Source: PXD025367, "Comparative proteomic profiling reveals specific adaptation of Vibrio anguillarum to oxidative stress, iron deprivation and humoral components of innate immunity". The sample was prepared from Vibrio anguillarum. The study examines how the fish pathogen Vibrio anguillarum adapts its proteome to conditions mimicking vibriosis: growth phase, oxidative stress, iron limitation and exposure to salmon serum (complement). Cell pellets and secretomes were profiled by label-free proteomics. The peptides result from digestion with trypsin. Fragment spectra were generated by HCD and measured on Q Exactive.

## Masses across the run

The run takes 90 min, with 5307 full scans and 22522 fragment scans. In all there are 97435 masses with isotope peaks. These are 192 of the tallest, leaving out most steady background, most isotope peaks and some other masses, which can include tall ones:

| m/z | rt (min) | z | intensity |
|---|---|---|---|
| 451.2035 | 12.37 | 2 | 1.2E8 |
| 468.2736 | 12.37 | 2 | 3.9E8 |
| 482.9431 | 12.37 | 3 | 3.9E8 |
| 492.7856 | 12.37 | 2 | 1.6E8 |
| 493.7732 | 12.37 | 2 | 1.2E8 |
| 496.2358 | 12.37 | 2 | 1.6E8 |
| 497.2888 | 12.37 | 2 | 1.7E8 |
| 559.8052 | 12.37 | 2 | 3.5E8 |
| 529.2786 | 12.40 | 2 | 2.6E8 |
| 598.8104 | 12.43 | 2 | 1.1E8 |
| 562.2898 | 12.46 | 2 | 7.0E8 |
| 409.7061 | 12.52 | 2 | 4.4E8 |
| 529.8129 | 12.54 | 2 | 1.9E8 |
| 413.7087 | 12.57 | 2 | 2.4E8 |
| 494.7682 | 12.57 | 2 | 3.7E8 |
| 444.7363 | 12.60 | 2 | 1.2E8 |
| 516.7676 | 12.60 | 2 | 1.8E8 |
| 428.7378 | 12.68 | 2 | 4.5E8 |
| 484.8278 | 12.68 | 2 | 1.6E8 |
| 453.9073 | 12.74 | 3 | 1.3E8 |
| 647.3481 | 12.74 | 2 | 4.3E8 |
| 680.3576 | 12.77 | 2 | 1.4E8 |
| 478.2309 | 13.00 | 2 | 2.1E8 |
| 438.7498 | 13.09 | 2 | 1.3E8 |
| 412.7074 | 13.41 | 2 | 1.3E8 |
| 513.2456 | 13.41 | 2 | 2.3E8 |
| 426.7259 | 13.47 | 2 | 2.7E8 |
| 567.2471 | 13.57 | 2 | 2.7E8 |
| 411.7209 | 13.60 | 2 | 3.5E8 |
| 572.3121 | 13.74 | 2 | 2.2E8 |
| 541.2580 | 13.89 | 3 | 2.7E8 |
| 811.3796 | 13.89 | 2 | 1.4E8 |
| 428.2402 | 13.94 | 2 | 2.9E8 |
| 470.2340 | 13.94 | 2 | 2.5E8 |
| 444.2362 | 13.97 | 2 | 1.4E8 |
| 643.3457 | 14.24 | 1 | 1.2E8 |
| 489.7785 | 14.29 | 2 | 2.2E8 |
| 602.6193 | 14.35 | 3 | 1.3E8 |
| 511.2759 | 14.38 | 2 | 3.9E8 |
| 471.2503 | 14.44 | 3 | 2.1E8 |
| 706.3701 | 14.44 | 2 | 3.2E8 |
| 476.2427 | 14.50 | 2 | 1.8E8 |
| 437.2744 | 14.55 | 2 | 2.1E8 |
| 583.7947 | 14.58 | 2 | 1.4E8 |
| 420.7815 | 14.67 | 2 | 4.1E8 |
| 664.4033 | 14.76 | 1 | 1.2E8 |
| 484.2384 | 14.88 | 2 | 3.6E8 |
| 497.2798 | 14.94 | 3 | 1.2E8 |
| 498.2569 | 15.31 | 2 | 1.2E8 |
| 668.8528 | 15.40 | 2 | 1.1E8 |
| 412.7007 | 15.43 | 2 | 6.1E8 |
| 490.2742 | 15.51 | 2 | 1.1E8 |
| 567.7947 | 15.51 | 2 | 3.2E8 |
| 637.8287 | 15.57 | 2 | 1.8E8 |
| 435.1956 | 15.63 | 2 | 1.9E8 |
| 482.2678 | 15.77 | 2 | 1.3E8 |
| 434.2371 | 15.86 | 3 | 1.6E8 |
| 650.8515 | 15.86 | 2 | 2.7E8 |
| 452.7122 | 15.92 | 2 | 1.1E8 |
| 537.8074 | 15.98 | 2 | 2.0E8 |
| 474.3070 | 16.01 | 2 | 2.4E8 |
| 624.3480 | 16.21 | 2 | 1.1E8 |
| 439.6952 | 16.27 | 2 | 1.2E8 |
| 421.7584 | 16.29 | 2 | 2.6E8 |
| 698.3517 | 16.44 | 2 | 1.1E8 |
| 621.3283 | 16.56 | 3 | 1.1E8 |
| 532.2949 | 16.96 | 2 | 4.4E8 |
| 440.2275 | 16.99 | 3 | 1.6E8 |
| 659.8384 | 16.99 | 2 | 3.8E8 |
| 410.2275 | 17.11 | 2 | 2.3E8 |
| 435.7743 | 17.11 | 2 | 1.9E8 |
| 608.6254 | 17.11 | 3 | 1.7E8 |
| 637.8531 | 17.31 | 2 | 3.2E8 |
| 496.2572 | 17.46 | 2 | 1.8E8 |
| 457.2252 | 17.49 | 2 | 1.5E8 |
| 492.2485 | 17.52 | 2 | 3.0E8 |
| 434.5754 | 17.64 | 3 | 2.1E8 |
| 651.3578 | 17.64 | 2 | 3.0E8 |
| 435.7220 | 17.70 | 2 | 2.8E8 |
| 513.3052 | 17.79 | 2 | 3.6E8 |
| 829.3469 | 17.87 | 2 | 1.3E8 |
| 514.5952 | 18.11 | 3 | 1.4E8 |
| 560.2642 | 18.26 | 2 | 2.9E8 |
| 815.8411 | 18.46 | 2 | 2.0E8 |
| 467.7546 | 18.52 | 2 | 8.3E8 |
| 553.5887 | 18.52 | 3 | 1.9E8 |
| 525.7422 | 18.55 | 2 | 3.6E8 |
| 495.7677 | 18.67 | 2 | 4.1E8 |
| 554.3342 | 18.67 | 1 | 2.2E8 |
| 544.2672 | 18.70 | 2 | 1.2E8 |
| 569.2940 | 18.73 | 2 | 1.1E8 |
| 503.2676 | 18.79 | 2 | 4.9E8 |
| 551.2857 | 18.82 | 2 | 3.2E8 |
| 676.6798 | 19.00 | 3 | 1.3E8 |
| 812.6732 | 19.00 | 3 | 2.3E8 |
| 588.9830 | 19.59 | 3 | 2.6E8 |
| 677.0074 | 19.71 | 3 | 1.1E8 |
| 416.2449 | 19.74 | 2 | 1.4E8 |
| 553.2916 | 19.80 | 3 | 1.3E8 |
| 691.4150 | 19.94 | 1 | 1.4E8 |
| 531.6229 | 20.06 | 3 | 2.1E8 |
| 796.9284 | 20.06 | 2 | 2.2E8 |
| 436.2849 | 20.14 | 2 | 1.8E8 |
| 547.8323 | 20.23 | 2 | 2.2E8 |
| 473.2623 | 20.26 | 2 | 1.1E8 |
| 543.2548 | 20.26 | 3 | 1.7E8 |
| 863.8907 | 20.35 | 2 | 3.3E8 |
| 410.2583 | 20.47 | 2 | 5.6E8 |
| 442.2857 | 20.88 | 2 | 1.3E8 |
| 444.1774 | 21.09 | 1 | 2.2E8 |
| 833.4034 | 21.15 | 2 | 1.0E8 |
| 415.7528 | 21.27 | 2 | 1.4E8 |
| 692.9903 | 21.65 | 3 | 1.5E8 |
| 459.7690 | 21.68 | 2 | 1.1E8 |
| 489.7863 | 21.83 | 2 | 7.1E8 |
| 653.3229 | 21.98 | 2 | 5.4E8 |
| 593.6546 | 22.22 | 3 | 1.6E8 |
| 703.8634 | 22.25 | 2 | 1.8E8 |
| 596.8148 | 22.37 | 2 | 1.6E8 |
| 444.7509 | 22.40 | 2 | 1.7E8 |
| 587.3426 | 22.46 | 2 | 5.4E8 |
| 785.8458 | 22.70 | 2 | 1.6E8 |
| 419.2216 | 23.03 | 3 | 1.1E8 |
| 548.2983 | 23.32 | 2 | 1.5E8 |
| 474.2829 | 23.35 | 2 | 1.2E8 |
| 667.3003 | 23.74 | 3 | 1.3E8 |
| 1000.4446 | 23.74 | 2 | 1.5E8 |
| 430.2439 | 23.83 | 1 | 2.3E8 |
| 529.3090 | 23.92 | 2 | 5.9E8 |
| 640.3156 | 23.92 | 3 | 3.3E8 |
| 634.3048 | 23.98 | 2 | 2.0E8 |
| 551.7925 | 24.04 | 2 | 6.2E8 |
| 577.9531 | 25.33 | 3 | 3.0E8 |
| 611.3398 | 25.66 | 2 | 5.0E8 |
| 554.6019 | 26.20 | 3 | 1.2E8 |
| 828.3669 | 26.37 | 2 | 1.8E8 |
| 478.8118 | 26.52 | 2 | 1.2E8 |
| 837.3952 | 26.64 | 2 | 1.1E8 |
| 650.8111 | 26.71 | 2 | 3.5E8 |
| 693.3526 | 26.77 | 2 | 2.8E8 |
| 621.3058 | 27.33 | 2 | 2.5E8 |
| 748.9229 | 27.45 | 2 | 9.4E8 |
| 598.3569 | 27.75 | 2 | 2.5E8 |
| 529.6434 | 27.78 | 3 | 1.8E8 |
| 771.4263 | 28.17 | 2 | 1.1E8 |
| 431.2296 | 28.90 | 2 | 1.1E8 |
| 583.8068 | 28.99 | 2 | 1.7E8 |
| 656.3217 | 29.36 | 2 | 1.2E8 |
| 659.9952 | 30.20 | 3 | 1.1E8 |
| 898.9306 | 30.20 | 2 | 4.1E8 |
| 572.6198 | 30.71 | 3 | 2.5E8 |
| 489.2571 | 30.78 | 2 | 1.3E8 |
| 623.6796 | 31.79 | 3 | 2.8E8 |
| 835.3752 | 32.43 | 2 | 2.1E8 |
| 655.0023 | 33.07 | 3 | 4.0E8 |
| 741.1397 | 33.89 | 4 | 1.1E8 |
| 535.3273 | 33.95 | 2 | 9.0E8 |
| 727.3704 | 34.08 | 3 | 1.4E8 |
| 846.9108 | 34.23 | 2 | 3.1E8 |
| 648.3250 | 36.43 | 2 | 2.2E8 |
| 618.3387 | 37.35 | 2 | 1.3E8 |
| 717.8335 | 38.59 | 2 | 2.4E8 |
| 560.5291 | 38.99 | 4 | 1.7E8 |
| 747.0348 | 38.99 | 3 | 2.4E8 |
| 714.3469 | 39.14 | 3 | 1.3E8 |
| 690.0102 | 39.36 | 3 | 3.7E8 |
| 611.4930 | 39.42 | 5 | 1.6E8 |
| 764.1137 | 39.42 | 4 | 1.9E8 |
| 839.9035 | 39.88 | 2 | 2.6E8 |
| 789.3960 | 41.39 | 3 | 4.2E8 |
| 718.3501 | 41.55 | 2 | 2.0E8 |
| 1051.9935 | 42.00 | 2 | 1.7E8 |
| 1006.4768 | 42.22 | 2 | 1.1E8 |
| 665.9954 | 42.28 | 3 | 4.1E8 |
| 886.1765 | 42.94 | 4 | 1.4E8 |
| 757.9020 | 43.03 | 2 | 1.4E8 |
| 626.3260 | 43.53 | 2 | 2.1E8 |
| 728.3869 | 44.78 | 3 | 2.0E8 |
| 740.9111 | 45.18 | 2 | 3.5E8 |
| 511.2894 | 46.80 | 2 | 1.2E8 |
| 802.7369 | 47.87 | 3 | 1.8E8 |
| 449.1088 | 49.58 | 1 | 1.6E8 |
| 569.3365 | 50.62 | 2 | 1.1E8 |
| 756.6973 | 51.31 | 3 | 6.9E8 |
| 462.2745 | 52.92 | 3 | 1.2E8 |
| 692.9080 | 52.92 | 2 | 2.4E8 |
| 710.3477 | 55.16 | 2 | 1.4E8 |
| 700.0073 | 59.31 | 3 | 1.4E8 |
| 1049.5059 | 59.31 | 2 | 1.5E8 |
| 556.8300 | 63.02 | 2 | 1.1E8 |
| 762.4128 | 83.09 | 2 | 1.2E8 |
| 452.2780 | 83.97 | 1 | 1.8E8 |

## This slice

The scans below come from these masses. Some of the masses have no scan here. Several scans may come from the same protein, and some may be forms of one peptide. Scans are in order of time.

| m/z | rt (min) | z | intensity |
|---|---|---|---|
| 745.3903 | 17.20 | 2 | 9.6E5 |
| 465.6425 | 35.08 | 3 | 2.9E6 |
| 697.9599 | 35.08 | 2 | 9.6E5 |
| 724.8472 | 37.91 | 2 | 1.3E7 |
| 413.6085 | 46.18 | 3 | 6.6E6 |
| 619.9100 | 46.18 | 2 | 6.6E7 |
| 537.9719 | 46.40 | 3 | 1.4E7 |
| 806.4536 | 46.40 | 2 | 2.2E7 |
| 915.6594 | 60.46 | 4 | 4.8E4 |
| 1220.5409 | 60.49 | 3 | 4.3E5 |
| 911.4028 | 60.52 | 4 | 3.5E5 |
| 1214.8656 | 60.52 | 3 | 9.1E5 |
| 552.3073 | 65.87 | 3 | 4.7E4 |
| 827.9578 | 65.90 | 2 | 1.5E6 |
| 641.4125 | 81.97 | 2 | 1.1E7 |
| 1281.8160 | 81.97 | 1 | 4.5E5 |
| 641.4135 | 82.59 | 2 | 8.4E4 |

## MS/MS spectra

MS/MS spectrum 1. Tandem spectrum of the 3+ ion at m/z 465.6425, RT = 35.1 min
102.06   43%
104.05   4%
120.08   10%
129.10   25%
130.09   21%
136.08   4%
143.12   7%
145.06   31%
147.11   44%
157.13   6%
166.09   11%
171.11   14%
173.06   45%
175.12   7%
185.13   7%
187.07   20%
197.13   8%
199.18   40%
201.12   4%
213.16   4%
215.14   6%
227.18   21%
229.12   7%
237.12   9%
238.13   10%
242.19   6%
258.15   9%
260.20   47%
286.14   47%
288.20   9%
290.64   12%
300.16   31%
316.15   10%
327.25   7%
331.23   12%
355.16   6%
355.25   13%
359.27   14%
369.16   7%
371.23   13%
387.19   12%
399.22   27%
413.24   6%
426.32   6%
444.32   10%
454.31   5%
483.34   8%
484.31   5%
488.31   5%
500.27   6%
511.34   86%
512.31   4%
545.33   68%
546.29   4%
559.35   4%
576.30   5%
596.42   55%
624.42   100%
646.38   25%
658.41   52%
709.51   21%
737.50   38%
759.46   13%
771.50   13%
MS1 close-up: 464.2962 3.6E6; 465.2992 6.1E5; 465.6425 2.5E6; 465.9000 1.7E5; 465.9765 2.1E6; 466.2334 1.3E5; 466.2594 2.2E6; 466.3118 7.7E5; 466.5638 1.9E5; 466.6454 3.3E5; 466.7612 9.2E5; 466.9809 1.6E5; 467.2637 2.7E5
Fragment matches: 147.11 = y1 +K, 260.20 = y2 +I, 359.27 = y3 +V, 488.31 = y4 +E, 545.33 = y5 +G, 658.41 = y6 +L, 771.50 = y7 +L, 355.25 = b3 +RVV, 454.31 = b4 +V, 511.34 = b5 +G, 624.42 = b6 +L, 737.50 = b7 +L, 129.10 = y1-H2O, 130.09 = y1-NH3, 242.19 = y2-H2O, 120.08 = b2-NH3++, 327.25 = a3, 426.32 = a4, 483.34 = a5, 596.42 = a6, 709.51 = a7, 143.12 = internal GL-CO, 171.11 = internal GL, 187.07 = internal GE, 199.18 = internal LL-CO, 201.12 = internal EV-CO, 213.16 = internal VI, 227.18 = internal LL, 229.12 = internal EV, 286.14 = internal GEV, 300.16 = internal LGE, 399.22 = internal LGEV, 413.24 = internal LLGE, 102.06 = imm. E
Rank 1: RVVVGLLLGEVIK
Match confidence: firm
Also possible: none
Source protein: Trigger factor (tig, A0A191W2Z4)

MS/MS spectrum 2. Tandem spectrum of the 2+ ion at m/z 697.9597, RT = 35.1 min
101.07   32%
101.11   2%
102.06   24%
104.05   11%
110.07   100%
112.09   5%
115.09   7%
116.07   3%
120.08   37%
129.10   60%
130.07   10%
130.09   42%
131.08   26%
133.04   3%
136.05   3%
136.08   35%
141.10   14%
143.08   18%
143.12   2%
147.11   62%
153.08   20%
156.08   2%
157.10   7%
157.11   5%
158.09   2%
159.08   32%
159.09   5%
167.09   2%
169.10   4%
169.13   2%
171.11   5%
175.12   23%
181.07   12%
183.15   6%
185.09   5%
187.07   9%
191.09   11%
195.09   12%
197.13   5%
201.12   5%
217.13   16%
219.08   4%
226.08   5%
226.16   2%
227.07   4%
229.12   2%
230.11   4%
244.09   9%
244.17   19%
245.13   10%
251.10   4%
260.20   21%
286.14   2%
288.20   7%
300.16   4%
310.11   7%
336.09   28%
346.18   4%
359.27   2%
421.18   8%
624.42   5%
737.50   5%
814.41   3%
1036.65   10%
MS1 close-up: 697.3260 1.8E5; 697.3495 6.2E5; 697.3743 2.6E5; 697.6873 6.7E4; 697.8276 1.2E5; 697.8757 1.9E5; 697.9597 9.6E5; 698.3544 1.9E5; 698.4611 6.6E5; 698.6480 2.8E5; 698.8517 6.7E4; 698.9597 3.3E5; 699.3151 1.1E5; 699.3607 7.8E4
The same neutral mass as scan 1, in a different charge state and at about the same time. Shared peaks include that scan's b6, b7, y1, y2 and y3.
Fragment matches: 147.11 = y1 +K, 260.20 = y2 +I, 359.27 = y3 +V, 624.42 = b6, 737.50 = b7 +L, 1036.65 = b10 +LGE, 129.10 = y1-H2O, 130.09 = y1-NH3, 101.11 = imm. K, 102.06 = imm. E, 112.09 = imm. R-NH3
Rank 1: RVVVGLLLGEVIK
Match confidence: good
Also possible: none
Source protein: Trigger factor (tig, A0A191W2Z4)

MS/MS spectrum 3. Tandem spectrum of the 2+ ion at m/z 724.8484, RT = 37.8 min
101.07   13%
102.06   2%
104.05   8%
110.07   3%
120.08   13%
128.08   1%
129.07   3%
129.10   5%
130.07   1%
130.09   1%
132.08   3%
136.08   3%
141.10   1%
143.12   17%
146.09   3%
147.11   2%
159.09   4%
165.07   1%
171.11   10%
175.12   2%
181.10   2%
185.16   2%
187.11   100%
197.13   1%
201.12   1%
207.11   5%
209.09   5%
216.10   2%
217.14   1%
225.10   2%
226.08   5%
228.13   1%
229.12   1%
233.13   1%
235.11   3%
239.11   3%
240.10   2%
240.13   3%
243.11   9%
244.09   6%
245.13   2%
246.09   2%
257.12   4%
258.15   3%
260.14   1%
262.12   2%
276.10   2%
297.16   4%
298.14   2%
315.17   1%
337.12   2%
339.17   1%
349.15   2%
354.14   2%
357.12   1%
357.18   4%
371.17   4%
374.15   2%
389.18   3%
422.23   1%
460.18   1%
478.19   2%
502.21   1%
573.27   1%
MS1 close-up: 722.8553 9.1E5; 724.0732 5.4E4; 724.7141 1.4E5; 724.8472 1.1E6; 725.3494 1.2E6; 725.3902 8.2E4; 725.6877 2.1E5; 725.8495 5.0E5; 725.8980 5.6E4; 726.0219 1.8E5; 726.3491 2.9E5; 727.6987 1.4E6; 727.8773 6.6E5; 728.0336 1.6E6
Fragment matches: nothing assigned
Rank 1: none found

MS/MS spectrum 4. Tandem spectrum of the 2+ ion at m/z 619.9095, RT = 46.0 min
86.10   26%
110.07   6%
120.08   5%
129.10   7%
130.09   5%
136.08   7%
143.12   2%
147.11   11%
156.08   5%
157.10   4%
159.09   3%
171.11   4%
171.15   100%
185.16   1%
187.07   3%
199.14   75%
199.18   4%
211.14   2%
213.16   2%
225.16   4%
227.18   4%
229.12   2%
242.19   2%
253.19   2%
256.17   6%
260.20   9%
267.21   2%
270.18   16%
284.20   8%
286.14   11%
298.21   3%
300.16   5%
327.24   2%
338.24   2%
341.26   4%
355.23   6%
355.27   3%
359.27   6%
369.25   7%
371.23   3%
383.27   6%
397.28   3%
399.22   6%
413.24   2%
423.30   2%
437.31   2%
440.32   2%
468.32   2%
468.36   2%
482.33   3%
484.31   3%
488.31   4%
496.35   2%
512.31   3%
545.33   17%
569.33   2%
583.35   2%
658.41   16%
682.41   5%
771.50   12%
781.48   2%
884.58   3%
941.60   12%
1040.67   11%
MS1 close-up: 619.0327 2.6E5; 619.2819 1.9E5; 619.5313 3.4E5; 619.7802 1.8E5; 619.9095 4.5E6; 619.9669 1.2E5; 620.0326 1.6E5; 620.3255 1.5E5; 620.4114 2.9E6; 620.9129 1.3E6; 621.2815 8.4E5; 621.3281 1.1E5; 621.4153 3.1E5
Relative to scan 2, this peptide measures about 156.10 Da lighter. Recurring here: scan 2's y1, y2 and y3. Moved by the same mass: scan 2's b6 to 468.32 (b5 here).
Fragment matches: 147.11 = y1 +K, 260.20 = y2 +I, 359.27 = y3 +V, 488.31 = y4 +E, 545.33 = y5 +G, 658.41 = y6 +L, 771.50 = y7 +L, 884.58 = y8 +L, 941.60 = y9 +G, 1040.67 = y10 +V, 199.14 = b2 +VV, 298.21 = b3 +V, 355.23 = b4 +G, 468.32 = b5 +L, 129.10 = y1-H2O, 130.09 = y1-NH3, 242.19 = y2-H2O, 341.26 = y3-H2O, 171.15 = a2, 327.24 = a4, 440.32 = a5, 143.12 = internal GL-CO, 157.10 = internal VG, 171.11 = internal GL, 185.16 = internal VI-CO, 187.07 = internal GE, 199.18 = internal LL-CO, 213.16 = internal VI, 227.18 = internal LL, 229.12 = internal EV, 256.17 = internal VVG, 270.18 = internal VGL, 284.20 = internal GLL, 286.14 = internal GEV, 300.16 = internal LGE, 369.25 = internal VVGL, 383.27 = internal VGLL, 397.28 = internal GLLL, 399.22 = internal LGEV, 413.24 = internal LLGE, 86.10 = imm. L/I
Rank 1: VVVGLLLGEVIK
Match confidence: firm
Also possible: none
Source protein: Trigger factor (tig, A0A191W2Z4)

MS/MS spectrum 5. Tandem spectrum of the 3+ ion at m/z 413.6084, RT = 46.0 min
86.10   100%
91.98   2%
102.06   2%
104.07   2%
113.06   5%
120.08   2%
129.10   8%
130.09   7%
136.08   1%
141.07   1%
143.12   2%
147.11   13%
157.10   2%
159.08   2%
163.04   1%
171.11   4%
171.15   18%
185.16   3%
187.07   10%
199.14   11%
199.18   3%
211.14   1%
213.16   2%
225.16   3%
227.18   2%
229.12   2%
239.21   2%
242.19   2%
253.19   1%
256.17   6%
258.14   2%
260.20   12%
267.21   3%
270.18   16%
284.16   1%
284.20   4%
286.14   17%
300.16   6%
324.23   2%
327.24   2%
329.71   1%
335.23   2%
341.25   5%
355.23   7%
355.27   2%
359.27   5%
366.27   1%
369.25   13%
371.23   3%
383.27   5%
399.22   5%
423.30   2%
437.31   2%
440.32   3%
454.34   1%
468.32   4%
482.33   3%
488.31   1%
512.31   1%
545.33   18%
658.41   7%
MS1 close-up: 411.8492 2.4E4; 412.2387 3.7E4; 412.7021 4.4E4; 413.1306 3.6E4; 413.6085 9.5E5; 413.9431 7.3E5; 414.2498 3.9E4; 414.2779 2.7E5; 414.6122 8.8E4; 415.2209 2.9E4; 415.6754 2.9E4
The same neutral mass as scan 4, at another charge and at about the same time. The peaks in common include scan 4's b4, b5, y1, y2, y3, y4, y5 and y6.
Fragment matches: 147.11 = y1 +K, 260.20 = y2 +I, 359.27 = y3 +V, 488.31 = y4 +E, 545.33 = y5 +G, 658.41 = y6 +L, 329.71 = y6++, 199.14 = b2 +VV, 355.23 = b4 +VG, 468.32 = b5 +L, 129.10 = y1-H2O, 130.09 = y1-NH3, 242.19 = y2-H2O, 341.25 = y3-H2O, 171.15 = a2, 327.24 = a4, 440.32 = a5, 143.12 = internal GL-CO, 157.10 = internal VG, 159.08 = internal GE-CO, 171.11 = internal GL, 185.16 = internal VI-CO, 187.07 = internal GE, 199.18 = internal LL-CO, 213.16 = internal VI, 227.18 = internal LL, 229.12 = internal EV, 256.17 = internal VVG, 270.18 = internal VGL, 284.20 = internal GLL, 286.14 = internal GEV, 300.16 = internal LGE, 369.25 = internal VVGL, 383.27 = internal VGLL, 399.22 = internal LGEV, 86.10 = imm. L/I, 102.06 = imm. E
Rank 1: VVVGLLLGEVIK
Match confidence: firm
Also possible: none
Source protein: Trigger factor (tig, A0A191W2Z4)

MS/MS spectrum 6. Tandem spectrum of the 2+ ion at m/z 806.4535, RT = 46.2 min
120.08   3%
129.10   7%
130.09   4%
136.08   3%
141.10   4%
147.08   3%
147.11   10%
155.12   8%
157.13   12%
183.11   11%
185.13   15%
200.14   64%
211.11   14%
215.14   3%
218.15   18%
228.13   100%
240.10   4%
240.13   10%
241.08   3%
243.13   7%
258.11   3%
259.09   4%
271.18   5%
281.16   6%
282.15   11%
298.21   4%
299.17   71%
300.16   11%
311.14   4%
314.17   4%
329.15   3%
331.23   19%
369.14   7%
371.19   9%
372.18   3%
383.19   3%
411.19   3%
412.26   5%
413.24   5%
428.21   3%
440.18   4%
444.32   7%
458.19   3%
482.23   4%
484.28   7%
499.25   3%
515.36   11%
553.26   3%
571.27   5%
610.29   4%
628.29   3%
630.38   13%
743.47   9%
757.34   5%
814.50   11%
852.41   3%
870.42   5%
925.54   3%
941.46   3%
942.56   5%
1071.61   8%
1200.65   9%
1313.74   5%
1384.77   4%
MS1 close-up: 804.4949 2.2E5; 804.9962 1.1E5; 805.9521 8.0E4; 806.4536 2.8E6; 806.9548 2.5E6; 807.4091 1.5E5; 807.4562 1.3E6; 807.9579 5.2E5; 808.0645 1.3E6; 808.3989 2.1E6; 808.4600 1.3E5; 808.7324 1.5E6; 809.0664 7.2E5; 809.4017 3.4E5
Fragment matches: 147.11 = y1 +K, 218.15 = y2 +A, 331.23 = y3 +I, 444.32 = y4 +I, 515.36 = y5 +A, 630.38 = y6 +D, 743.47 = y7 +I, 814.50 = y8 +A, 942.56 = y9 +Q, 1071.61 = y10 +E, 1200.65 = y11 +E, 1313.74 = y12 +L, 1384.77 = y13 +A, 228.13 = b2 +NL, 299.17 = b3 +A, 412.26 = b4 +L, 129.10 = y1-H2O, 130.09 = y1-NH3, 925.54 = y9-NH3, 211.11 = b2-NH3, 281.16 = b3-H2O, 282.15 = b3-NH3, 852.41 = b8-NH3, 200.14 = a2, 271.18 = a3, 157.13 = internal LA-CO, 185.13 = internal LA, 215.14 = internal LE-CO, 240.10 = internal EQ-H2O, 241.08 = internal EE-H2O, 243.13 = internal LE, 258.11 = internal EQ, 259.09 = internal EE, 298.21 = internal LAL, 300.16 = internal AID, 311.14 = internal EQA-H2O, 314.17 = internal ALE, 329.15 = internal EQA, 371.19 = internal AIDA, 372.18 = internal LEE, 413.24 = internal IDAI, 428.21 = internal QAID, 458.19 = internal EEQA
Rank 1: NLALEEQAIDAIIAK
Match confidence: firm
Also possible: none
Source protein: Trigger factor (tig, A0A191W2Z4)

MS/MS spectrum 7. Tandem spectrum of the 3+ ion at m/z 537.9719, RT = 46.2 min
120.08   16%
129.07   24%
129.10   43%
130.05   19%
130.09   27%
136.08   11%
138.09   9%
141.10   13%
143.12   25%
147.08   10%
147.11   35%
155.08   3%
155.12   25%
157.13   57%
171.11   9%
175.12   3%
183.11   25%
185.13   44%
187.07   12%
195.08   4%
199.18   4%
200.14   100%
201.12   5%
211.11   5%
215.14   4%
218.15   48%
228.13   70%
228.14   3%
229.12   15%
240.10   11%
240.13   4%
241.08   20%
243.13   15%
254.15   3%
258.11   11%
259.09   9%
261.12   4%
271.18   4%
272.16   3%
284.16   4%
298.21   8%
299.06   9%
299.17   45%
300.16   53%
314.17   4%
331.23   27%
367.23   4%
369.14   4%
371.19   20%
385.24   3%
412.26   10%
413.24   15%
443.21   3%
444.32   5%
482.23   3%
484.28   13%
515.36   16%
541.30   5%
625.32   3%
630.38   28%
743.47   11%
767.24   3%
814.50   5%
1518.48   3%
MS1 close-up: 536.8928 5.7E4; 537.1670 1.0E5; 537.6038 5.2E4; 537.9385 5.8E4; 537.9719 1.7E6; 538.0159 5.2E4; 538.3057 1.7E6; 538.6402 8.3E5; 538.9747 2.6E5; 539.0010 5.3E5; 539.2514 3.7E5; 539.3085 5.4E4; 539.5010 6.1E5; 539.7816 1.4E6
The same neutral mass as scan 6, at another charge and at about the same time. Shared peaks include scan 6's y1, y2, y3, y4, y5, y6, y7 and y8.
Fragment matches: 147.11 = y1 +K, 218.15 = y2 +A, 331.23 = y3 +I, 444.32 = y4 +I, 515.36 = y5 +A, 630.38 = y6 +D, 743.47 = y7 +I, 814.50 = y8 +A, 228.13 = b2 +NL, 299.17 = b3 +A, 412.26 = b4 +L, 541.30 = b5 +E, 129.10 = y1-H2O, 130.09 = y1-NH3, 201.12 = y2-NH3, 211.11 = b2-NH3, 200.14 = a2, 271.18 = a3, 157.13 = internal LA-CO, 185.13 = internal LA, 187.07 = internal DA, 215.14 = internal LE-CO, 229.12 = internal ID, 240.10 = internal EQ-H2O, 241.08 = internal EE-H2O, 243.13 = internal LE, 258.11 = internal EQ, 259.09 = internal EE, 298.21 = internal LAL, 300.16 = internal AID, 314.17 = internal ALE, 371.19 = internal AIDA, 413.24 = internal IDAI, 443.21 = internal ALEE
Rank 1: NLALEEQAIDAIIAK
Match confidence: firm
Also possible: none
Source protein: Trigger factor (tig, A0A191W2Z4)

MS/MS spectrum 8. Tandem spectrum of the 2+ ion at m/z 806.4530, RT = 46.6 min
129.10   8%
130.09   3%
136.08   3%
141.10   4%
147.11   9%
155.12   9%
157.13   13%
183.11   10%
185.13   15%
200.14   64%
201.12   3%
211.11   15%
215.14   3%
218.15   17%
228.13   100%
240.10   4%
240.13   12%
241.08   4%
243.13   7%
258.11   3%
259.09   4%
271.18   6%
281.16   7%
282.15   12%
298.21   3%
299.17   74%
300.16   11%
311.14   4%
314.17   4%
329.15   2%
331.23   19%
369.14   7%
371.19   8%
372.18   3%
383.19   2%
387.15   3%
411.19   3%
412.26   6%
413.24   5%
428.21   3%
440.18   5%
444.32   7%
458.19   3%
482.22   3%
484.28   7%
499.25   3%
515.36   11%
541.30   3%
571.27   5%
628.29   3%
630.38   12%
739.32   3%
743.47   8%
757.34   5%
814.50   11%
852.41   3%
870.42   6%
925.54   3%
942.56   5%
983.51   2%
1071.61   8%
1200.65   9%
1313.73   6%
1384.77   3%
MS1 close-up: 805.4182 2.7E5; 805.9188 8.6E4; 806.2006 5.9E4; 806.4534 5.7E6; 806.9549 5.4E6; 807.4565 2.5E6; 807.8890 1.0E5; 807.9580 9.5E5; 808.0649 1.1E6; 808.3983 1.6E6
The same precursor as scan 6 and at about the same time. The peaks in common include scan 6's y6, y7, y8, y9, y10, y11, y12 and y13.
Fragment matches: 147.11 = y1 +K, 218.15 = y2 +A, 331.23 = y3 +I, 444.32 = y4 +I, 515.36 = y5 +A, 630.38 = y6 +D, 743.47 = y7 +I, 814.50 = y8 +A, 942.56 = y9 +Q, 1071.61 = y10 +E, 1200.65 = y11 +E, 1313.73 = y12 +L, 1384.77 = y13 +A, 228.13 = b2 +NL, 299.17 = b3 +A, 412.26 = b4 +L, 541.30 = b5 +E, 129.10 = y1-H2O, 130.09 = y1-NH3, 201.12 = y2-NH3, 925.54 = y9-NH3, 211.11 = b2-NH3, 281.16 = b3-H2O, 282.15 = b3-NH3, 852.41 = b8-NH3, 200.14 = a2, 271.18 = a3, 157.13 = internal LA-CO, 185.13 = internal LA, 215.14 = internal LE-CO, 240.10 = internal EQ-H2O, 241.08 = internal EE-H2O, 243.13 = internal LE, 258.11 = internal EQ, 259.09 = internal EE, 298.21 = internal LAL, 300.16 = internal AID, 311.14 = internal EQA-H2O, 314.17 = internal ALE, 329.15 = internal EQA, 369.14 = internal EEQ-H2O, 371.19 = internal AIDA, 372.18 = internal LEE, 387.15 = internal EEQ, 413.24 = internal IDAI, 428.21 = internal QAID, 458.19 = internal EEQA
Rank 1: NLALEEQAIDAIIAK
Match confidence: firm
Also possible: none
Source protein: Trigger factor (tig, A0A191W2Z4)

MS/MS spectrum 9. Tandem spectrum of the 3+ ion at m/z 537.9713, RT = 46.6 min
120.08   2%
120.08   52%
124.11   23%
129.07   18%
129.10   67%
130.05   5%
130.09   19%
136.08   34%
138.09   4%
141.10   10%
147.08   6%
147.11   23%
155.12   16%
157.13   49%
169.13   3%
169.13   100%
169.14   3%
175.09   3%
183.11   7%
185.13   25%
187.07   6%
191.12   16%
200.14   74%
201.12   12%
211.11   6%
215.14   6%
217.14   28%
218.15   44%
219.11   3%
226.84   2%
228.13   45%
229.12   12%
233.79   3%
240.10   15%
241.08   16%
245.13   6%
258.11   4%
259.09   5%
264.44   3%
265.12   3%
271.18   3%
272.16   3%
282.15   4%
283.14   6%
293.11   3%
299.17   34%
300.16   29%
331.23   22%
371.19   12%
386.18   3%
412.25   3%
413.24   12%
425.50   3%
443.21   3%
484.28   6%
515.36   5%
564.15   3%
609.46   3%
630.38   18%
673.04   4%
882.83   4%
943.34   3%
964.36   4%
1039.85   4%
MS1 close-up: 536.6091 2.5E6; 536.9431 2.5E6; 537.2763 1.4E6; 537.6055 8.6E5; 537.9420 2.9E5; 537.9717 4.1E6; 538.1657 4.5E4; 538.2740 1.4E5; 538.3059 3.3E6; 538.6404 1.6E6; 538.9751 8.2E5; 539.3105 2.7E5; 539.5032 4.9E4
The same neutral mass as scan 6, in a different charge state and at about the same time. Shared peaks include that scan's b2, b3, b4, y1, y2, y3, y5 and y6.
Fragment matches: 147.11 = y1 +K, 218.15 = y2 +A, 331.23 = y3 +I, 515.36 = y5 +AI, 630.38 = y6 +D, 228.13 = b2 +NL, 299.17 = b3 +A, 412.25 = b4 +L, 129.10 = y1-H2O, 130.09 = y1-NH3, 201.12 = y2-NH3, 211.11 = b2-NH3, 282.15 = b3-NH3, 200.14 = a2, 271.18 = a3, 300.16 = internal AID, 371.19 = internal AIDA, 413.24 = internal IDAI, 443.21 = internal ALEE
Rank 1: NLALEEQAIDAIIAK
Match confidence: firm
Also possible: none
Source protein: Trigger factor (tig, A0A191W2Z4)

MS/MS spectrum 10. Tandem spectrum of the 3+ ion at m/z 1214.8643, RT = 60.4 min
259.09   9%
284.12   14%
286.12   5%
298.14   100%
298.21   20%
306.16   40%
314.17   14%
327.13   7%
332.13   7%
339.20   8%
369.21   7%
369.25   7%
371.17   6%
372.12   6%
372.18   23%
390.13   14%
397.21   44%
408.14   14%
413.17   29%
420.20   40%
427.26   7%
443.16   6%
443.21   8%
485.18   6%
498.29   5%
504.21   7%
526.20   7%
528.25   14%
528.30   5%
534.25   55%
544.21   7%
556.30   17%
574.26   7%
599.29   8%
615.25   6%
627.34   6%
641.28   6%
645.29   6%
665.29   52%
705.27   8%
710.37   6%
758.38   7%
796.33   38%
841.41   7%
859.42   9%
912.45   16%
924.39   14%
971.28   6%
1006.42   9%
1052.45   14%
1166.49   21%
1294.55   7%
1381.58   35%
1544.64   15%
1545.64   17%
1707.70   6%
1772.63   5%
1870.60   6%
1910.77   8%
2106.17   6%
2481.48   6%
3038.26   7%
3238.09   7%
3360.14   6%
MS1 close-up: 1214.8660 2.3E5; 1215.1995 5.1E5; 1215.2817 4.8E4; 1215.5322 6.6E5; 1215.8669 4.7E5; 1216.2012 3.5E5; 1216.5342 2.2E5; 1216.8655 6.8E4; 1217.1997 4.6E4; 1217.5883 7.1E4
Fragment matches: 306.16 = y2 +MR, 420.20 = y3 +N, 534.25 = y4 +N, 665.29 = y5 +M, 796.33 = y6 +M, 924.39 = y7 +Q, 1052.45 = y8 +Q, 1166.49 = y9 +N, 1294.55 = y10 +Q, 1381.58 = y11 +S, 1544.64 = y12 +Y, 1707.70 = y13 +Y, 298.21 = b3 +ALI, 427.26 = b4 +E, 556.30 = b5 +E, 758.38 = b7 +MA, 859.42 = b8 +T, 841.41 = b8-H2O, 912.45 = b9-H2O, 528.30 = a5, 259.09 = internal EE, 284.12 = internal DPA, 298.14 = internal PAE, 327.13 = internal YY, 332.13 = internal EMA, 371.17 = internal QNQ, 372.12 = internal EEM-H2O, 372.18 = internal IEE, 390.13 = internal EEM, 397.21 = internal PAEV, 408.14 = internal YED, 413.17 = internal EDPA, 528.25 = internal PAEVM, 599.29 = internal PAEVMA, 1545.64 = y12 iso1
Rank 1: ALIEEMATAYEDPAEVMAYYSQNQQMMNNMR
Match confidence: firm
Also possible: none
Source protein: Trigger factor (tig, A0A191W2Z4)

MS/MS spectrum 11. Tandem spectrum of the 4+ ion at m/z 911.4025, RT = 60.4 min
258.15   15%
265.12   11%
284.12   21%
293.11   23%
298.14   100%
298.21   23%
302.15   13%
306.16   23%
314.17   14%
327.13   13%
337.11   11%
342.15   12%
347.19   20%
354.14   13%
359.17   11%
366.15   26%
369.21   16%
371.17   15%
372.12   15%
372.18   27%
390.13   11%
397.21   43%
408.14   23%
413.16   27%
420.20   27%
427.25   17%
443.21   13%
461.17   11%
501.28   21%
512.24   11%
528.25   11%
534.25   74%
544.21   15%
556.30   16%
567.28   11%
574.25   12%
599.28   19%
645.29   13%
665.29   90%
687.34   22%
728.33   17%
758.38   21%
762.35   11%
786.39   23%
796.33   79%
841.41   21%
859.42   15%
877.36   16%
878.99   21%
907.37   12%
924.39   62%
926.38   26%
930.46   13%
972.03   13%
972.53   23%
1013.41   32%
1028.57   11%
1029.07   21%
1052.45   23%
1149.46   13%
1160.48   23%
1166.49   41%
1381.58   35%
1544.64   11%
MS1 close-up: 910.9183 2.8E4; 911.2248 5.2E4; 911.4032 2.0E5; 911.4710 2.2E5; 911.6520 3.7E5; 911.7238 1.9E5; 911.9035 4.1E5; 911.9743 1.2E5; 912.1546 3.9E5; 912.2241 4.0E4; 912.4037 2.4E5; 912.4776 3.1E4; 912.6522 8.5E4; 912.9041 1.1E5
The same neutral mass as scan 10, in a different charge state and at about the same time. Recurring here: scan 10's y4, y5, y6, y7, y8, y9, y11 and y12.
Fragment matches: 306.16 = y2 +MR, 420.20 = y3 +N, 534.25 = y4 +N, 665.29 = y5 +M, 796.33 = y6 +M, 924.39 = y7 +Q, 1052.45 = y8 +Q, 1166.49 = y9 +N, 1381.58 = y11 +SQ, 1544.64 = y12 +Y, 298.21 = b3 +ALI, 427.25 = b4 +E, 556.30 = b5 +E, 687.34 = b6 +M, 758.38 = b7 +A, 859.42 = b8 +T, 930.46 = b9 +A, 907.37 = y7-NH3, 1149.46 = y9-NH3, 841.41 = b8-H2O, 265.12 = internal YE-CO, 284.12 = internal DPA, 293.11 = internal YE, 298.14 = internal PAE, 302.15 = internal VMA, 327.13 = internal YY, 366.15 = internal MAY, 371.17 = internal QNQ, 372.12 = internal EEM-H2O, 372.18 = internal IEE, 390.13 = internal EEM, 397.21 = internal PAEV, 408.14 = internal YED, 413.16 = internal EDPA, 461.17 = internal EEMA, 528.25 = internal PAEVM, 599.28 = internal PAEVMA
Rank 1: ALIEEMATAYEDPAEVMAYYSQNQQMMNNMR
Match confidence: firm
Also possible: none
Source protein: Trigger factor (tig, A0A191W2Z4)
Likely interfering peptide: LVKPLPADKFNTVFGEWILIEAFSDDEGYAEK, charge 4, m/z 911.22; its peaks: 347.19 = y3, 567.28 = y5, 926.38 = y8, 1013.41 = y9, 1160.48 = y10

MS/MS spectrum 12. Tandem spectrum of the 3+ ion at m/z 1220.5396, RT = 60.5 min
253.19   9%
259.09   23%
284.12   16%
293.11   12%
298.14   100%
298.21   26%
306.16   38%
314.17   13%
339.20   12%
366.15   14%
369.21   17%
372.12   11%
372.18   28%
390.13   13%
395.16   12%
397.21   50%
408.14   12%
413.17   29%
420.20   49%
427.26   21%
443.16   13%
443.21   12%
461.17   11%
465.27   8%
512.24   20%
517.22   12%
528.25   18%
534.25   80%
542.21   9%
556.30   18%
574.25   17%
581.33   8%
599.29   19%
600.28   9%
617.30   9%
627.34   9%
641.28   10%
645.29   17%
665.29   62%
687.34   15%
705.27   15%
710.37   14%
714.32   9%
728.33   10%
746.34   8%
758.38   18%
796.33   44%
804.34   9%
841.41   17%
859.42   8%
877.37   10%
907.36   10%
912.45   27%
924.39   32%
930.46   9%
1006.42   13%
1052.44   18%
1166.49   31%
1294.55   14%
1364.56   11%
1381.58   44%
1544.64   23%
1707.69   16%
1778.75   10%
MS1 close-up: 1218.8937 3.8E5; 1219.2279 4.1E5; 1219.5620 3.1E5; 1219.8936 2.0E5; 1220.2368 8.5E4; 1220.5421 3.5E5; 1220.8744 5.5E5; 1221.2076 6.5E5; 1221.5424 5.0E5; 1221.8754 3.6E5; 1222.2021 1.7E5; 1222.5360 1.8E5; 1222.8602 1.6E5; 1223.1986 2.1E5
Fragment matches: 306.16 = y2 +MR, 420.20 = y3 +N, 534.25 = y4 +N, 665.29 = y5 +M, 796.33 = y6 +M, 924.39 = y7 +Q, 1052.44 = y8 +Q, 1166.49 = y9 +N, 1294.55 = y10 +Q, 1381.58 = y11 +S, 1544.64 = y12 +Y, 1707.69 = y13 +Y, 1778.75 = y14 +A, 298.21 = b3 +ALI, 427.26 = b4 +E, 556.30 = b5 +E, 687.34 = b6 +M, 758.38 = b7 +A, 859.42 = b8 +T, 930.46 = b9 +A, 517.22 = y4-NH3, 907.36 = y7-NH3, 1364.56 = y11-NH3, 841.41 = b8-H2O, 912.45 = b9-H2O, 259.09 = internal EE, 284.12 = internal DPA, 293.11 = internal YE, 298.14 = internal PAE, 372.12 = internal EEM-H2O, 372.18 = internal IEE, 390.13 = internal EEM, 397.21 = internal PAEV, 408.14 = internal YED, 413.17 = internal EDPA, 461.17 = internal EEMA
Rank 1: ALIEEMATAYEDPAEVM(ox)AYYSQNQQMMNNMR as its M+1 isotope
Match confidence: good
Also possible: none
Source protein: Trigger factor (tig, A0A191W2Z4)

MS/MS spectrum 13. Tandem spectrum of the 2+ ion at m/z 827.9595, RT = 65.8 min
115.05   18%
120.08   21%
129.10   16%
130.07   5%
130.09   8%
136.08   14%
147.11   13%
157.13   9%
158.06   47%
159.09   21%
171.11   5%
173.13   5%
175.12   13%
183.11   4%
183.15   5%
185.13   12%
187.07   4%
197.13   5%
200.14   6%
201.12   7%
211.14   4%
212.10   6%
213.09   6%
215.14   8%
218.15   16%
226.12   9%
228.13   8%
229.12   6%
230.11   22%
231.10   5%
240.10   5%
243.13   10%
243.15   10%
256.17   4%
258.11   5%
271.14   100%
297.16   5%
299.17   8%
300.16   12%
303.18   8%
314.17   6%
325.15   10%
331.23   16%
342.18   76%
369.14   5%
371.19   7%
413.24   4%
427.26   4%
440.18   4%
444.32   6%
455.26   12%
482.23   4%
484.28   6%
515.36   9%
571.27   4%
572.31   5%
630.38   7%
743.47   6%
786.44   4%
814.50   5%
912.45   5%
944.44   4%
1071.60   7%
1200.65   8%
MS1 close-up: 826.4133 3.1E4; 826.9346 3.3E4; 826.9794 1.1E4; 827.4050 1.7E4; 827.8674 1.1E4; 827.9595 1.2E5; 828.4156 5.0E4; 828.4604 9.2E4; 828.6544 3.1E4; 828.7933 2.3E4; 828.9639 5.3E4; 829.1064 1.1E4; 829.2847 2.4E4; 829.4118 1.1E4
Against scan 7, the neutral mass is about 43.01 Da heavier. Recurring here: scan 7's y1, y2, y3, y4, y5, y6, y7 and y8. Moved by the same mass: that scan's b2 to 271.14, b3 to 342.18, b4 to 455.26.
Fragment matches: 147.11 = y1 +K, 218.15 = y2 +A, 331.23 = y3 +I, 444.32 = y4 +I, 515.36 = y5 +A, 630.38 = y6 +D, 743.47 = y7 +I, 814.50 = y8 +A, 1071.60 = y10 +EQ, 1200.65 = y11 +E, 158.06 = b1 +(carb)-N, 271.14 = b2 +L, 342.18 = b3 +A, 455.26 = b4 +L, 912.45 = b8, 129.10 = y1-H2O, 130.09 = y1-NH3, 200.14 = y2-H2O, 201.12 = y2-NH3, 325.15 = b3-NH3, 243.15 = a2, 157.13 = internal LA-CO, 185.13 = internal LA, 187.07 = internal DA, 215.14 = internal LE-CO, 229.12 = internal ID, 230.11 = internal EQ-CO, 240.10 = internal EQ-H2O, 243.13 = internal LE, 258.11 = internal EQ, 300.16 = internal AID, 314.17 = internal ALE, 371.19 = internal AIDA, 413.24 = internal IDAI, 427.26 = internal LALE
Rank 1: (carb)-NLALEEQAIDAIIAK
Match confidence: good
Also possible: none
Source protein: Trigger factor (tig, A0A191W2Z4)

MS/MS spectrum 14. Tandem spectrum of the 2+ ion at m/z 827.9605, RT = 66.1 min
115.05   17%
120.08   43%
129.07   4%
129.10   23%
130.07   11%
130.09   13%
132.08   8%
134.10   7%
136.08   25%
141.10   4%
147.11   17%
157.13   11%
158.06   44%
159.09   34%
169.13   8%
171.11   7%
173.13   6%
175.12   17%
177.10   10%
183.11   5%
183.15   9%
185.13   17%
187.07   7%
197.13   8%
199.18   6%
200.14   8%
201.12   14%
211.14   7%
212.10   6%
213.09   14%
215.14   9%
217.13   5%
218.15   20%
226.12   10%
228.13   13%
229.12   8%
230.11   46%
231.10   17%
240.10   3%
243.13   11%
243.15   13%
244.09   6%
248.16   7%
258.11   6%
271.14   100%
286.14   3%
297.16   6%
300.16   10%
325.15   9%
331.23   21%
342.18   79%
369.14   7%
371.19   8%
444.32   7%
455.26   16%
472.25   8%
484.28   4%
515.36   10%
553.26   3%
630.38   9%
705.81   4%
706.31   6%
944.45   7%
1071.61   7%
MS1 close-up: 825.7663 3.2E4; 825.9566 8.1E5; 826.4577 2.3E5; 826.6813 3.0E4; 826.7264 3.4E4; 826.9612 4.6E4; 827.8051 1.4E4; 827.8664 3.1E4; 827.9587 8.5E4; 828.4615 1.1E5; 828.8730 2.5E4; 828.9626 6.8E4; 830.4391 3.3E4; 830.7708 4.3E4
Same precursor as scan 13 and at about the same time. The peaks in common include that scan's b4, y1, y2, y3, y4, y5, y6 and y10.
Fragment matches: 147.11 = y1 +K, 218.15 = y2 +A, 331.23 = y3 +I, 444.32 = y4 +I, 515.36 = y5 +A, 630.38 = y6 +D, 1071.61 = y10, 158.06 = b1 +(carb)-N, 271.14 = b2 +L, 342.18 = b3 +A, 455.26 = b4 +L, 129.10 = y1-H2O, 130.09 = y1-NH3, 200.14 = y2-H2O, 201.12 = y2-NH3, 325.15 = b3-NH3, 243.15 = a2, 157.13 = internal LA-CO, 185.13 = internal LA, 187.07 = internal DA, 215.14 = internal LE-CO, 229.12 = internal ID, 230.11 = internal EQ-CO, 240.10 = internal EQ-H2O, 243.13 = internal LE, 258.11 = internal EQ, 300.16 = internal AID, 371.19 = internal AIDA
Rank 1: (carb)-NLALEEQAIDAIIAK
Match confidence: good
Also possible: none
Source protein: Trigger factor (tig, A0A191W2Z4)

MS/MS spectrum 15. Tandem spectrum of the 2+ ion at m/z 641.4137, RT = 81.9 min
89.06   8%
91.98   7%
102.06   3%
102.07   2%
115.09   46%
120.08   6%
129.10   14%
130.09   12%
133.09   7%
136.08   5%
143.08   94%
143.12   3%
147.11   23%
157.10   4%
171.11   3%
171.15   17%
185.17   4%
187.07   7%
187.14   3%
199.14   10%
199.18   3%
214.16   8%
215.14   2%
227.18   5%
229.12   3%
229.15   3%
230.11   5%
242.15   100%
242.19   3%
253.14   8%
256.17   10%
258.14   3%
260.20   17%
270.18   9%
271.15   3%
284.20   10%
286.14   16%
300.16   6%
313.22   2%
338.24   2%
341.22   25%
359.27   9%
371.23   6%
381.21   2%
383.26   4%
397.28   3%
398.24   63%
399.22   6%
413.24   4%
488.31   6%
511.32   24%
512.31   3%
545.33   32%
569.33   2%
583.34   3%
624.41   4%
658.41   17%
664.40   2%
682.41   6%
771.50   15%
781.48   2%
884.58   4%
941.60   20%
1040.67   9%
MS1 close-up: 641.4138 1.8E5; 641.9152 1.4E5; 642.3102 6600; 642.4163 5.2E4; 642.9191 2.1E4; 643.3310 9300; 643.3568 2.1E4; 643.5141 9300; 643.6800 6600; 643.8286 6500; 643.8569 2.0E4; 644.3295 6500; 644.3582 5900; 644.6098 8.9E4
Against scan 4, the neutral mass is about 43.01 Da heavier. Shared peaks include scan 4's y3, y4, y5, y6, y7, y8, y9 and y10. Moved by the same mass: scan 4's b2 to 242.15, b3 to 341.22, b4 to 398.24, b5 to 511.32.
Fragment matches: 147.11 = y1 +K, 260.20 = y2 +I, 359.27 = y3 +V, 488.31 = y4 +E, 545.33 = y5 +G, 658.41 = y6 +L, 771.50 = y7 +L, 884.58 = y8 +L, 941.60 = y9 +G, 1040.67 = y10 +V, 143.08 = b1 +(carb)-V, 242.15 = b2 +V, 341.22 = b3 +V, 398.24 = b4 +G, 511.32 = b5 +L, 624.41 = b6 +L, 129.10 = y1-H2O, 130.09 = y1-NH3, 242.19 = y2-H2O, 115.09 = a1, 214.16 = a2, 313.22 = a3, 143.12 = internal GL-CO, 157.10 = internal VG, 171.11 = internal GL, 171.15 = internal VV-CO, 187.07 = internal GE, 199.14 = internal VV, 199.18 = internal LL-CO, 227.18 = internal LL, 229.12 = internal EV, 256.17 = internal VVG, 270.18 = internal VGL, 284.20 = internal GLL, 286.14 = internal GEV, 300.16 = internal LGE, 383.26 = internal VGLL, 397.28 = internal GLLL, 413.24 = internal LLGE, 102.06 = imm. E
Rank 1: (carb)-VVVGLLLGEVIK
Match confidence: good
Also possible: none
Source protein: Trigger factor (tig, A0A191W2Z4)

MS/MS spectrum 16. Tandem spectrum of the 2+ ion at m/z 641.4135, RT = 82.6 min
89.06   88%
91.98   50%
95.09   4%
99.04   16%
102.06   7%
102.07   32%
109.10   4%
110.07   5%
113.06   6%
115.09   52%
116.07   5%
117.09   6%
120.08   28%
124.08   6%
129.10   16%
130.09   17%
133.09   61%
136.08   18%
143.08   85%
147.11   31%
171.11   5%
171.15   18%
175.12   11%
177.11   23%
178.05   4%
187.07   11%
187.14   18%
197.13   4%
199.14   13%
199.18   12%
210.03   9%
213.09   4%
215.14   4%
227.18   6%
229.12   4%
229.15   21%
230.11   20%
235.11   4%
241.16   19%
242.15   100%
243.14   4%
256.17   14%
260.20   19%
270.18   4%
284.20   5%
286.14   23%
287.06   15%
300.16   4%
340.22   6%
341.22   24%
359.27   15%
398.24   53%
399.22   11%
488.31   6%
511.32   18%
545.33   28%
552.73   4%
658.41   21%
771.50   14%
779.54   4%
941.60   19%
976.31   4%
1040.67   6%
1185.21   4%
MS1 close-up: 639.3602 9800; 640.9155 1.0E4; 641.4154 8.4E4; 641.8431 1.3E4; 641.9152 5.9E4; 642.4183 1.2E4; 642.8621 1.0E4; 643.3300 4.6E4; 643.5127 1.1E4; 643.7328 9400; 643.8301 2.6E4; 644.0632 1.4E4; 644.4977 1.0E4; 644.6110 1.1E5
Same precursor as scan 15. Shared peaks include that scan's y2, y3, y4, y5, y6, y7, y9 and y10.
Fragment matches: 147.11 = y1 +K, 260.20 = y2 +I, 359.27 = y3 +V, 488.31 = y4 +E, 545.33 = y5 +G, 658.41 = y6 +L, 771.50 = y7 +L, 941.60 = y9 +GL, 1040.67 = y10 +V, 143.08 = b1 +(carb)-V, 242.15 = b2 +V, 341.22 = b3 +V, 398.24 = b4 +G, 511.32 = b5 +L, 129.10 = y1-H2O, 130.09 = y1-NH3, 115.09 = a1, 171.11 = internal GL, 171.15 = internal VV-CO, 187.07 = internal GE, 199.14 = internal VV, 199.18 = internal LL-CO, 227.18 = internal LL, 229.12 = internal EV, 256.17 = internal VVG, 270.18 = internal VGL, 284.20 = internal GLL, 286.14 = internal GEV, 300.16 = internal LGE, 399.22 = internal LGEV, 102.06 = imm. E
Rank 1: (carb)-VVVGLLLGEVIK
Match confidence: good
Also possible: none
Source protein: Trigger factor (tig, A0A191W2Z4)

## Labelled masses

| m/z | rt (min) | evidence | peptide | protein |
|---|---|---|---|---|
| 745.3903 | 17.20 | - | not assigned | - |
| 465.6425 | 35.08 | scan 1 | RVVVGLLLGEVIK | tig |
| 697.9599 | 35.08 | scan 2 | RVVVGLLLGEVIK | tig |
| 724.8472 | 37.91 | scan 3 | not assigned | - |
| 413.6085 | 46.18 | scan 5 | VVVGLLLGEVIK | tig |
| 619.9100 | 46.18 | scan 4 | VVVGLLLGEVIK | tig |
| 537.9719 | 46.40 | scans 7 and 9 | NLALEEQAIDAIIAK | tig |
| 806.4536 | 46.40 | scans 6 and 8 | NLALEEQAIDAIIAK | tig |
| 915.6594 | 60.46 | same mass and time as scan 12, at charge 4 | ALIEEMATAYEDPAEVM(ox)AYYSQNQQMMNNMR as its M+1 isotope | tig |
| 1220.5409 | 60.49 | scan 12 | ALIEEMATAYEDPAEVM(ox)AYYSQNQQMMNNMR as its M+1 isotope | tig |
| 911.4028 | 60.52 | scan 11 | ALIEEMATAYEDPAEVMAYYSQNQQMMNNMR | tig |
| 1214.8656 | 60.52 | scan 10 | ALIEEMATAYEDPAEVMAYYSQNQQMMNNMR | tig |
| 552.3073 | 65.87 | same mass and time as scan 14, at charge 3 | (carb)-NLALEEQAIDAIIAK | tig |
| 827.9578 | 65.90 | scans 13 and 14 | (carb)-NLALEEQAIDAIIAK | tig |
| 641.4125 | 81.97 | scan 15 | (carb)-VVVGLLLGEVIK | tig |
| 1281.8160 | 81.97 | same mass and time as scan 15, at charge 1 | (carb)-VVVGLLLGEVIK | tig |
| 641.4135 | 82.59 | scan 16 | (carb)-VVVGLLLGEVIK | tig |

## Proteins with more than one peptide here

- Scans 1, 2, 4, 5, 6, 7, 8, 9, 10, 11, 12, 13, 14, 15 and 16: 4 peptides of Trigger factor (tig, A0A191W2Z4). These scans cover residues 344-356 and 369-414 of its 433 residues.